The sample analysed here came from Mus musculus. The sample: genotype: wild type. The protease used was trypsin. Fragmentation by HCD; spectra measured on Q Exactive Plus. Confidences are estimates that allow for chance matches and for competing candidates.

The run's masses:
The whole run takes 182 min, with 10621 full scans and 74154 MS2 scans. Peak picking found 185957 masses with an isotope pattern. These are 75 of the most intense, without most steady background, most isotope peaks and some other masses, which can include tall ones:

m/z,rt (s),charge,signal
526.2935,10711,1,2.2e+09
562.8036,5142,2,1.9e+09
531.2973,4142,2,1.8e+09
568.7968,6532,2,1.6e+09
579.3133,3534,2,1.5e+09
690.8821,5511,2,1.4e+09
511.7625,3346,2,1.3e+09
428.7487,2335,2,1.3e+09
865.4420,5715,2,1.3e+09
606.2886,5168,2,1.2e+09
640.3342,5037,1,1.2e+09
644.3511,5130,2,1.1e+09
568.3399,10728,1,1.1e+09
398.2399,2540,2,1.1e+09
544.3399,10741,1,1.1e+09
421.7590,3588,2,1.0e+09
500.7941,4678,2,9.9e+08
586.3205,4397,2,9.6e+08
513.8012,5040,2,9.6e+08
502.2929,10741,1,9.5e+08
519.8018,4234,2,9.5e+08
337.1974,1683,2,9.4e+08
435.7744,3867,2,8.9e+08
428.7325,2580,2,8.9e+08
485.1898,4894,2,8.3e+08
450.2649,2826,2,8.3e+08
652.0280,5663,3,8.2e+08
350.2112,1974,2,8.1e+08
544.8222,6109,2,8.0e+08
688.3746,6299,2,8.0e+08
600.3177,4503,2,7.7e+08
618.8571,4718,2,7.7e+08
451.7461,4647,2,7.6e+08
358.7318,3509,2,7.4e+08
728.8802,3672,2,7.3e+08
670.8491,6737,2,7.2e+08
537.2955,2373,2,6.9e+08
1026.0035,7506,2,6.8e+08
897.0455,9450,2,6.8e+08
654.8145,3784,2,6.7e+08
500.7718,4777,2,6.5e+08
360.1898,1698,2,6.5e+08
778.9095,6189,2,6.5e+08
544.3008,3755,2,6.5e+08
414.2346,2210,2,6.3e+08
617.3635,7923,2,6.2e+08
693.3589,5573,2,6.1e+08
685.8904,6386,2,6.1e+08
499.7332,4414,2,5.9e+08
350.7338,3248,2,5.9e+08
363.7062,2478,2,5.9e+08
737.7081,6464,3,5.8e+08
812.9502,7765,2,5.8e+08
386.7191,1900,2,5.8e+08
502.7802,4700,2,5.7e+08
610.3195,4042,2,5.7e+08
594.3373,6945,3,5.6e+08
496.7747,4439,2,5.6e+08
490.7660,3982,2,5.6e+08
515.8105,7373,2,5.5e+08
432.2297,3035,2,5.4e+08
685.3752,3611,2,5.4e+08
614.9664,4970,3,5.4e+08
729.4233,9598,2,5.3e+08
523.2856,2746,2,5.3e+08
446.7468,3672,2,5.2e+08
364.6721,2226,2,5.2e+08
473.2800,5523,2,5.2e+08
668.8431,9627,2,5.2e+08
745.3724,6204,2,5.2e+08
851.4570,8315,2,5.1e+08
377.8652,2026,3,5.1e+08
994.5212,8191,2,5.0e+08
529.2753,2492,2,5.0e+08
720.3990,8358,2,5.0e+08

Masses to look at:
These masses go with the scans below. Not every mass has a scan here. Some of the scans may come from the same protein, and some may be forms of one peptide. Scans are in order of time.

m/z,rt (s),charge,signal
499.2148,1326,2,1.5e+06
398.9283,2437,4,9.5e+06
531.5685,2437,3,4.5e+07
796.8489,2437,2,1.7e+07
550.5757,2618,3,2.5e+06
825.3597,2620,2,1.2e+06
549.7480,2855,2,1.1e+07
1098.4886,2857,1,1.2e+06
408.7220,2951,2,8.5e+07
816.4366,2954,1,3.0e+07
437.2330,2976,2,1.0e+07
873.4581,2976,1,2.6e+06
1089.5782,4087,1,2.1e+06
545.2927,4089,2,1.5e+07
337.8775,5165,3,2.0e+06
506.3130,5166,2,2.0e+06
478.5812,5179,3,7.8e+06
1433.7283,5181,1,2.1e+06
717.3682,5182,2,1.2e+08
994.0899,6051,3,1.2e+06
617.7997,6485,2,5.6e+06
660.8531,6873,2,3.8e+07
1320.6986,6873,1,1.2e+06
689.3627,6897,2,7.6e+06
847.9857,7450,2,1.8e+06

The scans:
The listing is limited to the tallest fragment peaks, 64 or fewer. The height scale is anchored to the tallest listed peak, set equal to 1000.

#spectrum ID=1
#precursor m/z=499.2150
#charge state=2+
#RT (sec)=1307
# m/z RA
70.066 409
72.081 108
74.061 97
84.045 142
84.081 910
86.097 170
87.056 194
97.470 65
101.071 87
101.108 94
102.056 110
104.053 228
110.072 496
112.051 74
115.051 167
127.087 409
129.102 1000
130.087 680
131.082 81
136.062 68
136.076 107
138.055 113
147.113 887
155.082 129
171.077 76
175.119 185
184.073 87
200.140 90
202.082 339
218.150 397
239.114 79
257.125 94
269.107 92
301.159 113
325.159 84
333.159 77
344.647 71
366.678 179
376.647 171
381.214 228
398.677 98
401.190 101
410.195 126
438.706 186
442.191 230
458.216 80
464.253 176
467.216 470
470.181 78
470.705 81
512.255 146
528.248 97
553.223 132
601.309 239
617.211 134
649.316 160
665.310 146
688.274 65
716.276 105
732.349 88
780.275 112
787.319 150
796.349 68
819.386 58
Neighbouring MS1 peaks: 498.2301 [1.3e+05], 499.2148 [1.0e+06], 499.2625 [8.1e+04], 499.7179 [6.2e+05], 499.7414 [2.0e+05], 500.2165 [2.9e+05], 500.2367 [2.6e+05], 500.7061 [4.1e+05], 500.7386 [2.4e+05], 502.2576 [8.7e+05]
Interpretation: GGSMHM[Oxidation]YAK (favoured); or GGSM[Oxidation]HMYAK (outside chance)
Too few site-determining ions to place the modification firmly.
Assignments (best match): 129.102 = y1-18; 84.081 = Imm-K-17; 147.113 = y1; 130.087 = y1-17; 110.072 = Imm-H; 467.216 = p-64^2; 218.150 = y2; 202.082 = b3; 601.309 = y5-64; 442.191 = y7^2; 381.214 = y3; 104.053 = Imm-M; 87.056 = a2; 438.706 = y8-64^2; 366.678 = y6-64^2; 464.253 = y4-64; 115.051 = b2; 787.319 = b8-64; 665.310 = y5; 617.211 = b6; 553.223 = b6-64; 410.195 = y7-64^2; 301.159 = y5-64^2; 780.275 = b7; 136.076 = Imm-Y; 398.677 = y6^2; 528.248 = y4; 101.108 = Imm-K; 200.140 = y2-18; 732.349 = y6-64; 184.073 = b3-18; 470.705 = y8^2; 470.181 = b5; 333.159 = y5^2; 796.349 = y6; 819.386 = y7-64

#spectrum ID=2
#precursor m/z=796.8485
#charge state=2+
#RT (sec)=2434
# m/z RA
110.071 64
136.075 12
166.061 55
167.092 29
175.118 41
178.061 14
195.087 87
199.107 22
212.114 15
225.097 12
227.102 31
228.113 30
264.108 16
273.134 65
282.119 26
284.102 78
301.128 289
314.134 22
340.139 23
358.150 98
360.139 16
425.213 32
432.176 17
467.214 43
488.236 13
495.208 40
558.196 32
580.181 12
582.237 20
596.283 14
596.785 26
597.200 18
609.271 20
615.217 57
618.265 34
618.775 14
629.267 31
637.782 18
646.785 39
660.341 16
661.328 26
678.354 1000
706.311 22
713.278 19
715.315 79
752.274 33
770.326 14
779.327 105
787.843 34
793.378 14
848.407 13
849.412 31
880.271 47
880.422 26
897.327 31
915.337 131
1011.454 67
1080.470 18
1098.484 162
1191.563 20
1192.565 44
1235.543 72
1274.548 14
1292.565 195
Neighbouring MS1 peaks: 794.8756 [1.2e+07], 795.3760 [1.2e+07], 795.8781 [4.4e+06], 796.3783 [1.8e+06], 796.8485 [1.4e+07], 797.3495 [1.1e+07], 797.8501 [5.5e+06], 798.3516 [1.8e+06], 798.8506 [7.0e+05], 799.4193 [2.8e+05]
Interpretation: YHGHSMSDPGVSYR (secure)
Assignments: 678.354 = y6; 301.128 = b2; 1292.565 = y12; 1098.484 = y10; 915.337 = b8; 358.150 = b3; 195.087 = internal HG; 715.315 = y13^2; 1235.543 = y11; 1011.454 = y9; 273.134 = a2; 110.071 = Imm-H; 467.214 = a4; 175.118 = y1; 495.208 = b4; 646.785 = y12^2; 787.843 = p-18^2; 425.213 = y3; 897.327 = b8-18; 167.092 = internal HG-28; 282.119 = internal GHS; 661.328 = y6-17; 340.139 = b3-18; 706.311 = y13-18^2; 582.237 = b5; 609.271 = y11-18^2; 713.278 = b6; 637.782 = y12-18^2; 1080.470 = y10-18; 264.108 = internal GHS-18; 660.341 = y6-18; 1274.548 = y12-18; 793.378 = y7; 225.097 = internal HS; 136.075 = Imm-Y

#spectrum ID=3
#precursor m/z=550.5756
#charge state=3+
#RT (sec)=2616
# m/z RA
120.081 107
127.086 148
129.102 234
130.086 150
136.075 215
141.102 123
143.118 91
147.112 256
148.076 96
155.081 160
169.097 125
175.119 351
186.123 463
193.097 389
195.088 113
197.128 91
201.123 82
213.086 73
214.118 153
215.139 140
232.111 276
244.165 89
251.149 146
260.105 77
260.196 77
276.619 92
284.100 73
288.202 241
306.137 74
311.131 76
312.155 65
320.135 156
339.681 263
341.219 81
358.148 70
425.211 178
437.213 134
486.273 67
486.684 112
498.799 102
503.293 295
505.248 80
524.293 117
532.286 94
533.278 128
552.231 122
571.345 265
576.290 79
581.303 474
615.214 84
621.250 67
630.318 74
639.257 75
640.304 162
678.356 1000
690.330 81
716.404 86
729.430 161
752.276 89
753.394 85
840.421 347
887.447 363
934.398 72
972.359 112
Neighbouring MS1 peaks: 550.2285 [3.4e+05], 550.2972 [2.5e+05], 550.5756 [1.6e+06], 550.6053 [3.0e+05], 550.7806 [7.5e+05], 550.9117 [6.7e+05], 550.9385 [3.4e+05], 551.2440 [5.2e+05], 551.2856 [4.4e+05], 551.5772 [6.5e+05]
Against scan 2, this peptide measures about 57.02 Da heavier. The peaks in common include scan 2's y1, y3 and y6. Shifted by that mass: that scan's b2 to 358.148, b4 to 552.231, b5 to 639.257, b8 to 972.359.
Interpretation: [Carbamidomethyl]-YHGHSMSDPGVSYR (uncertain); or YH[Carbamidomethyl]GHSMSDPGVSYR (outside chance); or YHGH[Carbamidomethyl]SMSDPGVSYR (outside chance)
Too few site-determining ions to place the modification firmly.
Assignments (best match): 678.356 = y6; 581.303 = y5; 193.097 = a1; 175.119 = y1; 339.681 = y6^2; 136.075 = Imm-Y; 425.211 = y3; 320.135 = b5^2; 552.231 = b4; 486.684 = b8^2; 972.359 = b8; 276.619 = b4^2; 311.131 = b5-18^2; 639.257 = b5; 358.148 = b2; 621.250 = b5-18

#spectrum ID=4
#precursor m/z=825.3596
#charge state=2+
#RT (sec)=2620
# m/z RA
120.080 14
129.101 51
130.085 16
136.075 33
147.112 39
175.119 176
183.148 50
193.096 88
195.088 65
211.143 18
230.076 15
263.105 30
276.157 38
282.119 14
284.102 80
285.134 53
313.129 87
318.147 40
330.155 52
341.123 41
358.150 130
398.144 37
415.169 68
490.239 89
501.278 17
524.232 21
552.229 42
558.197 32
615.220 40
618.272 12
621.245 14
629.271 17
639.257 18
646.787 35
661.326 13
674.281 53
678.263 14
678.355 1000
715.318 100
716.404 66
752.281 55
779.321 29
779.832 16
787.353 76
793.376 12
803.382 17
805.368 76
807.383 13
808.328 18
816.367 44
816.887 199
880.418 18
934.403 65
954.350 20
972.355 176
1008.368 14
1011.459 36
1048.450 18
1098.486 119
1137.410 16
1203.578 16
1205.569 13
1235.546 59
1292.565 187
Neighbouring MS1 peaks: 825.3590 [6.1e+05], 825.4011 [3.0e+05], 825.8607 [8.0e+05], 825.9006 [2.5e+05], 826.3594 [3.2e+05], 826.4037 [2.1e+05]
Relative to scan 2, this peptide measures about 57.02 Da heavier. Shared peaks include that scan's y6, y7, y9, y10, y11, y12, y12^2 and y13^2. Moved by the same mass: that scan's b2 to 358.150, b3 to 415.169, b4 to 552.229, b5 to 639.257, b8 to 972.355.
Interpretation: [Carbamidomethyl]-YHGHSMSDPGVSYR (favoured); or YH[Carbamidomethyl]GHSMSDPGVSYR (outside chance)
Too few site-determining ions to place the modification firmly.
Assignments (best match): 678.355 = y6; 1292.565 = y12; 175.119 = y1; 972.355 = b8; 358.150 = b2; 1098.486 = y10; 715.318 = y13^2; 193.096 = a1; 415.169 = b3; 195.088 = internal HG; 1235.546 = y11; 752.281 = b6-18; 330.155 = a2; 552.229 = b4; 1011.459 = y9; 646.787 = y12^2; 136.075 = Imm-Y; 524.232 = a4; 954.350 = b8-18; 639.257 = b5; 880.418 = y8; 282.119 = internal GHS; 621.245 = b5-18; 661.326 = y6-17; 618.272 = y11^2; 793.376 = y7

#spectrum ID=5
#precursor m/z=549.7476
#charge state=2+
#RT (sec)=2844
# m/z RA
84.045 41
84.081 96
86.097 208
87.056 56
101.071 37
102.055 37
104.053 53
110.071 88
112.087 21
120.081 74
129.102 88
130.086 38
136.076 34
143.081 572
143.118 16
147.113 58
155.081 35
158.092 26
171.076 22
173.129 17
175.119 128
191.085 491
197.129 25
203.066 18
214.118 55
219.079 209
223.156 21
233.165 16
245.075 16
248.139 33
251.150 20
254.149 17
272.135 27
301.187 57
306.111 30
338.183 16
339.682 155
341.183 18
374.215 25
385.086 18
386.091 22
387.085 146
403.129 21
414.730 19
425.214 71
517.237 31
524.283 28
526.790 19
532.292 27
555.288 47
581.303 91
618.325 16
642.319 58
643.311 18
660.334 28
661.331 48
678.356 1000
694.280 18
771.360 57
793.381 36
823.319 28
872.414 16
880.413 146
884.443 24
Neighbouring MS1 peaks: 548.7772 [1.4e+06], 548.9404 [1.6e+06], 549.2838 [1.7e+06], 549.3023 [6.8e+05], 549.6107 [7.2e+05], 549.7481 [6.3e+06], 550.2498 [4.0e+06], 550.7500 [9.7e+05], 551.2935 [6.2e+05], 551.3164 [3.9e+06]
Relative to scan 2, this peptide measures about 494.20 Da lighter. Recurring here: scan 2's y1, y3, y6 and y7. Shifted by that mass: that scan's b6 to 219.079 (b2 here).
Interpretation: SMSDPGVSYR (secure)
Assignments: 678.356 = y6; 191.085 = a2; 219.079 = b2; 339.682 = y6^2; 880.413 = y8; 175.119 = y1; 581.303 = y5; 425.214 = y3; 104.053 = Imm-M; 661.331 = y6-17; 793.381 = y7; 155.081 = internal PG; 136.076 = Imm-Y; 306.111 = b3; 524.283 = y4; 158.092 = y1-17; 403.129 = b4-18; 112.087 = Imm-R-17; 341.183 = internal PGVS; 203.066 = internal SD; 254.149 = internal PGV; 338.183 = y2

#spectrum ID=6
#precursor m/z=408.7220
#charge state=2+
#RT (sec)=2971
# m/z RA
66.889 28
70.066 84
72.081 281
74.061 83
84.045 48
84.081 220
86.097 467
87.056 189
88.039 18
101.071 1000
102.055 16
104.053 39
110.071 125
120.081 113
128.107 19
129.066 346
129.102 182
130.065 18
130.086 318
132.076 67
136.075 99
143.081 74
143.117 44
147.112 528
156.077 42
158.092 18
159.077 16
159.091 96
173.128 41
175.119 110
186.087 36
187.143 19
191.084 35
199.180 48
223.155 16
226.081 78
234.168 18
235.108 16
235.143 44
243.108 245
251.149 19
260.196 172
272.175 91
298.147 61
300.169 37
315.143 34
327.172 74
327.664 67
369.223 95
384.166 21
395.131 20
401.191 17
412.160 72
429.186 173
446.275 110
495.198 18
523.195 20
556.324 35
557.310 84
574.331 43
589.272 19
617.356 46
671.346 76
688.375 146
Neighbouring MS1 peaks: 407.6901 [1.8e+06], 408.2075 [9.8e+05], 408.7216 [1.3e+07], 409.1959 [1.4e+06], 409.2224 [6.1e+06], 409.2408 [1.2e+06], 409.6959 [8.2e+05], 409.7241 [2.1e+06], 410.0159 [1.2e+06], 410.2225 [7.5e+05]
Interpretation: GANQWIK (secure)
Assignments: 101.071 = a2; 147.112 = y1; 86.097 = Imm-L/I; 129.066 = b2; 130.086 = y1-17; 243.108 = b3; 84.081 = Imm-K-17; 87.056 = Imm-N; 129.102 = y1-18; 429.186 = internal NQW; 260.196 = y2; 688.375 = y5; 446.275 = y3; 159.091 = Imm-W; 272.175 = internal WI-28; 557.310 = y4-17; 226.081 = b3-17; 671.346 = y5-17; 84.045 = Imm-Q-17; 574.331 = y4; 300.169 = internal WI; 186.087 = internal AN; 556.324 = y4-18; 315.143 = internal QW; 158.092 = internal AN-28

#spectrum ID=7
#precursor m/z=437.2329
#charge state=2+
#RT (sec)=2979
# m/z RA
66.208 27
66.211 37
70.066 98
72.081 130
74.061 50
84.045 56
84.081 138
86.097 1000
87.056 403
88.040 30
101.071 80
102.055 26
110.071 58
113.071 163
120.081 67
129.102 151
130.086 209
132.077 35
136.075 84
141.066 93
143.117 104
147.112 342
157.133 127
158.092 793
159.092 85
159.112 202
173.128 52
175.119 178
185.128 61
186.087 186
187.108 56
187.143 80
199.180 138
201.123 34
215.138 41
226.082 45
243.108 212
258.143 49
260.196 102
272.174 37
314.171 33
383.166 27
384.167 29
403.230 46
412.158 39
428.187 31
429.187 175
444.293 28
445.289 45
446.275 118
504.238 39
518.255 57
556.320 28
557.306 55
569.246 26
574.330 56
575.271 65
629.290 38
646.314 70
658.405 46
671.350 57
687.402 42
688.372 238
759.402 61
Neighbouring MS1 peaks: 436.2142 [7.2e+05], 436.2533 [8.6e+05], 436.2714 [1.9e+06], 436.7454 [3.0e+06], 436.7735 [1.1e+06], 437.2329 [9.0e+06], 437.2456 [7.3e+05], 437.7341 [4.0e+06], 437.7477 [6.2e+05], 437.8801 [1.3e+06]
Against scan 6, the neutral mass is about 57.02 Da heavier. Recurring here: scan 6's y1, y2, y3, y4 and y5. Moved by the same mass: that scan's b2 to 186.087.
Interpretation: [Carbamidomethyl]-GANQWIK (probable)
Assignments: 86.097 = Imm-L/I; 158.092 = a2; 87.056 = a1; 147.112 = y1; 688.372 = y5; 243.108 = internal NQ; 130.086 = y1-17; 186.087 = b2; 429.187 = internal NQW; 129.102 = y1-18; 84.081 = Imm-K-17; 446.275 = y3; 260.196 = y2; 159.092 = Imm-W; 101.071 = Imm-Q; 759.402 = y6; 671.350 = y5-17; 84.045 = Imm-Q-17; 574.330 = y4; 557.306 = y4-17; 428.187 = b4; 556.320 = y4-18

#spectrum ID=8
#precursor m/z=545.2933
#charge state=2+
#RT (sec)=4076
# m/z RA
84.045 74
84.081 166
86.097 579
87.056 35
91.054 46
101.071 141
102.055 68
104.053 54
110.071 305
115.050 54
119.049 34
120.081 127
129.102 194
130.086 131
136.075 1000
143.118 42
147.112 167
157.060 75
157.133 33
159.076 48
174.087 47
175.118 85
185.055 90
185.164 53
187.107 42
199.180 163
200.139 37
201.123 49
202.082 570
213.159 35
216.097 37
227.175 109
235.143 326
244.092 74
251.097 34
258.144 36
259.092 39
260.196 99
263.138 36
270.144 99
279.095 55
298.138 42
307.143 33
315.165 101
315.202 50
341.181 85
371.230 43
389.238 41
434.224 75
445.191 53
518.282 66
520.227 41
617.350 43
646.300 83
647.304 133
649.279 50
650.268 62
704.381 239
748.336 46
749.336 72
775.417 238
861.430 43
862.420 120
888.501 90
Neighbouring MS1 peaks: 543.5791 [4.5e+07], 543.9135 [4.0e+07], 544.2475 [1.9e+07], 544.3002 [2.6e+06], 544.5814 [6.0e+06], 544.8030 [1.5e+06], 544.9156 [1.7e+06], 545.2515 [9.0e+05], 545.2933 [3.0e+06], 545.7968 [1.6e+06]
Interpretation: SNLASVEELK (secure)
Assignments: 86.097 = Imm-L/I; 202.082 = b2; 704.381 = y6; 775.417 = y7; 129.102 = y1-18; 147.112 = y1; 84.081 = Imm-K-17; 130.086 = y1-17; 315.165 = b3; 260.196 = y2; 888.501 = y8; 185.055 = b2-17; 84.045 = Imm-E-18; 102.055 = Imm-E; 518.282 = y4; 445.191 = internal SVEE; 174.087 = a2; 371.230 = y3-18; 617.350 = y5; 298.138 = b3-17; 389.238 = y3; 258.144 = internal ASV; 87.056 = Imm-N

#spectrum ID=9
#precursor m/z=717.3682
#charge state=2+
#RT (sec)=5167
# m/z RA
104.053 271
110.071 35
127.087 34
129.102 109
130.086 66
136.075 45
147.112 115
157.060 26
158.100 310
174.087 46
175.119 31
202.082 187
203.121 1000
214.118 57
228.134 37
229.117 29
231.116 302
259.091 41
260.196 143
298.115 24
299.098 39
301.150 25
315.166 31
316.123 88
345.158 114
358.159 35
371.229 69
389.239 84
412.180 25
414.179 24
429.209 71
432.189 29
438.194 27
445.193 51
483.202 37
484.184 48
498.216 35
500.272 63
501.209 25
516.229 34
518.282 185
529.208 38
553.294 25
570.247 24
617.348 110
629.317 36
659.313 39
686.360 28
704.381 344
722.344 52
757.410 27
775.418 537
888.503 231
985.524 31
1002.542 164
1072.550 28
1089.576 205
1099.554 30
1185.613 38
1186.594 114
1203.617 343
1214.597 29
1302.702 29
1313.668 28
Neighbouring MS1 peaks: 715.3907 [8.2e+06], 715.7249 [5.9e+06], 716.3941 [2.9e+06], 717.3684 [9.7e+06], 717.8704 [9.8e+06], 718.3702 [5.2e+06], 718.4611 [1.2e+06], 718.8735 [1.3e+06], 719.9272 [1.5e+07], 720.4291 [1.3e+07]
Against scan 8, this peptide measures about 344.15 Da heavier. The peaks in common include scan 8's y1, y2, y3, y4, y5, y6, y7 and y8. Moved by the same mass: scan 8's b3 to 659.313 (b6 here).
Interpretation: MVNSNLASVEELK (secure)
Assignments: 203.121 = a2; 775.418 = y7; 704.381 = y6; 1203.617 = y11; 231.116 = b2; 104.053 = Imm-M; 888.503 = y8; 1089.576 = y10; 202.082 = internal NS; 518.282 = y4; 1002.542 = y9; 260.196 = y2; 147.112 = y1; 345.158 = b3; 1186.594 = y11-17; 617.348 = y5; 129.102 = y1-18; 316.123 = internal NSN; 389.239 = y3; 429.209 = internal NSNL; 371.229 = y3-18; 130.086 = y1-17; 500.272 = y4-18; 214.118 = internal VN; 445.193 = internal SVEE; 174.087 = internal NS-28; 259.091 = internal EE; 659.313 = b6; 1185.613 = y11-18; 529.208 = b5-17; 228.134 = internal NL; 358.159 = internal VEE; 985.524 = y9-17; 315.166 = internal SNL; 229.117 = internal VE; 432.189 = b4; 1072.550 = y10-17; 757.410 = y7-18; 301.150 = internal VNS; 298.115 = internal NSN-18; 414.179 = b4-18

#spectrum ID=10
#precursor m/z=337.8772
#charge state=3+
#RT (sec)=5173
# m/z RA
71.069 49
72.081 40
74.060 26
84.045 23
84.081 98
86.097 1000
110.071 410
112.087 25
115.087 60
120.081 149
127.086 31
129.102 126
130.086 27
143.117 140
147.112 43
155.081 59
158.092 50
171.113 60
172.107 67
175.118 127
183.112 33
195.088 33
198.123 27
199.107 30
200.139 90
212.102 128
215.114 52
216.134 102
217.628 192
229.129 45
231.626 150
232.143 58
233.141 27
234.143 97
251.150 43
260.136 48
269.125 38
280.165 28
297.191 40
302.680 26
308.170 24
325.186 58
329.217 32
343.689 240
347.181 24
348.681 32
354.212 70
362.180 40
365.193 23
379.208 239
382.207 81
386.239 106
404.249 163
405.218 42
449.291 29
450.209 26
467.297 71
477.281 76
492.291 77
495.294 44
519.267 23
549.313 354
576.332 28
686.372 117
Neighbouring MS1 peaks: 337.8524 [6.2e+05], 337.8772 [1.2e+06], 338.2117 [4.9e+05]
Interpretation: GPGIGLLGISK (secure)
Assignments: 86.097 = Imm-L/I; 404.249 = y4; 212.102 = b3; 129.102 = y1-18; 386.239 = y4-18; 216.134 = y2-18; 84.081 = Imm-K-17; 234.143 = y2; 382.207 = b5; 477.281 = b6-18; 467.297 = a6; 354.212 = a5; 155.081 = b2; 325.186 = b4; 495.294 = b6; 147.112 = y1; 297.191 = a4; 329.217 = y3-18; 127.086 = a2; 130.086 = y1-17; 74.060 = y1^2

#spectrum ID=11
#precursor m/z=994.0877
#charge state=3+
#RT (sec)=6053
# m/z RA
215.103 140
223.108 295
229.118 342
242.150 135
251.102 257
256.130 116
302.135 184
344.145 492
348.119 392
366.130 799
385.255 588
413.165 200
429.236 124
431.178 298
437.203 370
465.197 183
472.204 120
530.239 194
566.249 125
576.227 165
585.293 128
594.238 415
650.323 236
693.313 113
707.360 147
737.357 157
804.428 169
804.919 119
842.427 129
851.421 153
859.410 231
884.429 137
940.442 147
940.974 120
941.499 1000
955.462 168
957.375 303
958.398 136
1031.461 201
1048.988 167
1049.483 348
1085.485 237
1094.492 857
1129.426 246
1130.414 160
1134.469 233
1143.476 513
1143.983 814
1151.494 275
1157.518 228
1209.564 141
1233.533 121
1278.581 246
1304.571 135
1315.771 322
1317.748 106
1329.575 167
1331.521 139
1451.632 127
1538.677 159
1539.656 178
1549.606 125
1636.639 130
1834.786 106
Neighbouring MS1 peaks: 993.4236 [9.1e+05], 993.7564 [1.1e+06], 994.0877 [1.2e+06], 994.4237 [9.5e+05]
Interpretation: no peptide assigned

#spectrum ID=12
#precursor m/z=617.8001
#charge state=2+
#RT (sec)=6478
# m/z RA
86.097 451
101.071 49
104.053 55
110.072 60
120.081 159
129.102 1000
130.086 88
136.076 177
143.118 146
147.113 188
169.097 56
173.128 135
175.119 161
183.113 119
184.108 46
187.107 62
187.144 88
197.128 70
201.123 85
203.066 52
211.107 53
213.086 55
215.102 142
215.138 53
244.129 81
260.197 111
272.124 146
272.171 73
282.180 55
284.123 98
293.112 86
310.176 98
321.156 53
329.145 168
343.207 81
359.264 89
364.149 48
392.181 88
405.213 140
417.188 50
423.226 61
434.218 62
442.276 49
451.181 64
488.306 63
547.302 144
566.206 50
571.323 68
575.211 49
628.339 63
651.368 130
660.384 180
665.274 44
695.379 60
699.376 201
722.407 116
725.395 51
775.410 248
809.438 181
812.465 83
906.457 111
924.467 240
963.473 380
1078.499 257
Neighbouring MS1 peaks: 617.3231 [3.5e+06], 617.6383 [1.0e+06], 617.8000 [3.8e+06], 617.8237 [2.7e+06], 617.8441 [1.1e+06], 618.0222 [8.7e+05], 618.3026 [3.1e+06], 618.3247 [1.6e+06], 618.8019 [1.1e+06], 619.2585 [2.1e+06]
Interpretation: [Carbamidomethyl]-VDGMDILC[Carbamidomethyl]VR (probable)
Assignments: 129.102 = a1; 86.097 = Imm-L/I; 963.473 = y8; 1078.499 = y9; 775.410 = y6; 660.384 = y5; 329.145 = b3; 175.119 = y1; 272.124 = b2; 547.302 = y4; 906.457 = y7; 244.129 = a2; 434.218 = y3; 104.053 = Imm-M; 417.188 = y3-17; 575.211 = b5

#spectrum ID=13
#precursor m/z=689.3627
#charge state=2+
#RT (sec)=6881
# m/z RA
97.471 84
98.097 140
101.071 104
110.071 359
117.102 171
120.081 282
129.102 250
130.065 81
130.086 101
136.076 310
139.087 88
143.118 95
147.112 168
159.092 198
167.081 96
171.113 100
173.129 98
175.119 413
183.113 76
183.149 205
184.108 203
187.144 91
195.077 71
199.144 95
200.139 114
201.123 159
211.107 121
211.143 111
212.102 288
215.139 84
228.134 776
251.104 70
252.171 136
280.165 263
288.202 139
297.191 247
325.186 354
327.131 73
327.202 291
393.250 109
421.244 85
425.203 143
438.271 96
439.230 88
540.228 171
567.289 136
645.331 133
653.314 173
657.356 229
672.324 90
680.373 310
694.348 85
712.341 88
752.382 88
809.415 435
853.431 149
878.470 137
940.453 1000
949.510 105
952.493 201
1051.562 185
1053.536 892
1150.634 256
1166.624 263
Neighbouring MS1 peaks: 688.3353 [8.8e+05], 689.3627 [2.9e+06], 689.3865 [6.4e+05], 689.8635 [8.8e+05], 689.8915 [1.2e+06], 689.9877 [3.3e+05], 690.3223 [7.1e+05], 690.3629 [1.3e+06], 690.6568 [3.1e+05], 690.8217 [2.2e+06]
Interpretation: [Carbamidomethyl]-GPILMELQTYR (uncertain)
Assignments: 940.453 = y7; 1053.536 = y8; 809.415 = y6; 175.119 = y1; 325.186 = b3; 136.076 = Imm-Y; 680.373 = y5; 212.102 = b2; 1166.624 = y9; 297.191 = a3; 184.108 = a2; 567.289 = y4; 101.071 = Imm-Q; 438.271 = b4; 439.230 = y3

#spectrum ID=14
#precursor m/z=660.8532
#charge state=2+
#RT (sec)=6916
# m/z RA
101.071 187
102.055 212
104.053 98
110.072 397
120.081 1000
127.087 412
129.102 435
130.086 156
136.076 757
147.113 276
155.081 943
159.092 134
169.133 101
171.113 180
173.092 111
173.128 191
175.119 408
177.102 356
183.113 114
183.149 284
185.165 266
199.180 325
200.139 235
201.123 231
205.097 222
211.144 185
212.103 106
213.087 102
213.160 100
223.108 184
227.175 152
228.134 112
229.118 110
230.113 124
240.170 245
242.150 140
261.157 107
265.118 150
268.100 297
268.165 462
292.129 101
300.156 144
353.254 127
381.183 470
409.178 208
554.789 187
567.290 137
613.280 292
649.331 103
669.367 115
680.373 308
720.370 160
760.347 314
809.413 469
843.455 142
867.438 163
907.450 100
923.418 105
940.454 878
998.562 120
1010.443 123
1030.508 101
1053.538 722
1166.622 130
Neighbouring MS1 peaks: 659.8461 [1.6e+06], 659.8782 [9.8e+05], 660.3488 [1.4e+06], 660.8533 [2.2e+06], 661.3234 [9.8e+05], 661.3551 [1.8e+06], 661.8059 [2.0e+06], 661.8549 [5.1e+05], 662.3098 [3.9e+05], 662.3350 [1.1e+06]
Interpretation: GPILMELQTYR (secure)
Assignments: 155.081 = b2; 940.454 = y7; 136.076 = Imm-Y; 1053.538 = y8; 809.413 = y6; 268.165 = b3; 127.087 = a2; 175.119 = y1; 680.373 = y5; 240.170 = a3; 102.055 = Imm-E; 101.071 = Imm-Q; 567.290 = y4; 1166.622 = y9; 104.053 = Imm-M

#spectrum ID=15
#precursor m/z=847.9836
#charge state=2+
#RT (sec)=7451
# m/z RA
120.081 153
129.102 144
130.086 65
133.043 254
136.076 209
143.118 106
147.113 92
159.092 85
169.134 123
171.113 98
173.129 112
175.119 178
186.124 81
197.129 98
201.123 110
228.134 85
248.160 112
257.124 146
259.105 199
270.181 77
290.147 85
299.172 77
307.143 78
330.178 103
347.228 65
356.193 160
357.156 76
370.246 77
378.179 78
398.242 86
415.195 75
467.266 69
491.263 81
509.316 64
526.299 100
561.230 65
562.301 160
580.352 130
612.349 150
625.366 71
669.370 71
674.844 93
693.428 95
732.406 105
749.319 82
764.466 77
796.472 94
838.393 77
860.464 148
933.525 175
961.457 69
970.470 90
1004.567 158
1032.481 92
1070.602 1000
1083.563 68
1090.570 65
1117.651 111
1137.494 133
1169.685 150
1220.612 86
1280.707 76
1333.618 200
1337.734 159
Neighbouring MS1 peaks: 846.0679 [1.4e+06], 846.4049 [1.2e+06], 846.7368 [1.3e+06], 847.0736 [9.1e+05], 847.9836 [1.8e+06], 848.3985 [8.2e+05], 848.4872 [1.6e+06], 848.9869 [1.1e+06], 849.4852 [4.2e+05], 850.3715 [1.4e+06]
Interpretation: GIVGAQVPLGAGIALAC[Carbamidomethyl]K (secure)
Assignments: 1070.602 = y11; 133.043 = Imm-C(cam); 562.301 = y5; 356.193 = internal VGAQ; 860.464 = y9; 257.124 = internal GAQ; 129.102 = y1-18; 143.118 = a2; 732.406 = y7; 526.299 = b6; 171.113 = b2; 147.113 = y1; 398.242 = b5; 228.134 = internal VGA; 491.263 = y4; 378.179 = y3; 307.143 = y2; 299.172 = internal AQV; 370.246 = a5; 270.181 = b3; 1280.707 = y13-17; 625.366 = b7; 130.086 = y1-17

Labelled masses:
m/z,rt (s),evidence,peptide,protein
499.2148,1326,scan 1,GGSMHM[Oxidation]YAK (site uncertain),Pdha1
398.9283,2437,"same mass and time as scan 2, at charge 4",YHGHSMSDPGVSYR,Pdha1
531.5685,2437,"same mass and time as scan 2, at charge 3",YHGHSMSDPGVSYR,Pdha1
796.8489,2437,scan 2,YHGHSMSDPGVSYR,Pdha1
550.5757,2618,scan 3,[Carbamidomethyl]-YHGHSMSDPGVSYR (uncertain),"Pdha1, if the peptide is right"
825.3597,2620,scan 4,[Carbamidomethyl]-YHGHSMSDPGVSYR (site uncertain),Pdha1
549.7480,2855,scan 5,SMSDPGVSYR,Pdha1
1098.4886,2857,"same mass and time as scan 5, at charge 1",SMSDPGVSYR,Pdha1
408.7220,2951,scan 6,GANQWIK,Pdha1
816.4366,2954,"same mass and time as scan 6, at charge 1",GANQWIK,Pdha1
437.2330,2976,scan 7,[Carbamidomethyl]-GANQWIK,Pdha1
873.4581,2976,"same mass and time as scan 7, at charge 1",[Carbamidomethyl]-GANQWIK,Pdha1
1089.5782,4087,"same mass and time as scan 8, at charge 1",SNLASVEELK,Pdha1
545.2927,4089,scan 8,SNLASVEELK,Pdha1
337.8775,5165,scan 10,GPGIGLLGISK,Acot2 (or a close relative)
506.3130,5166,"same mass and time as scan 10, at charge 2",GPGIGLLGISK,Acot2 (or a close relative)
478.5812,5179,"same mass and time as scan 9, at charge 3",MVNSNLASVEELK,Pdha1
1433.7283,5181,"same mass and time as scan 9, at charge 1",MVNSNLASVEELK,Pdha1
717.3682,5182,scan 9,MVNSNLASVEELK,Pdha1
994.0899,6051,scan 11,unassigned,-
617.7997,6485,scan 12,[Carbamidomethyl]-VDGMDILC[Carbamidomethyl]VR,Pdha1
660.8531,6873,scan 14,GPILMELQTYR,Pdha1
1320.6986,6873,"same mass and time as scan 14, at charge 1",GPILMELQTYR,Pdha1
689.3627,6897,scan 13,[Carbamidomethyl]-GPILMELQTYR (uncertain),"Pdha1, if the peptide is right"
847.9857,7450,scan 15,GIVGAQVPLGAGIALAC[Carbamidomethyl]K,Pdha1

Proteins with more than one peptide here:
- Scans 1, 2, 4, 5, 6, 7, 8, 9, 12, 14 and 15: 9 peptides of Pyruvate dehydrogenase E1 component subunit alpha, somatic form, mitochondrial (Pdha1, P35486). These scans cover residues 150-158, 165-182, 254-263, 278-302, 324-336 and 379-385 of its 390 residues. Scans 3 and 13 may belong here too.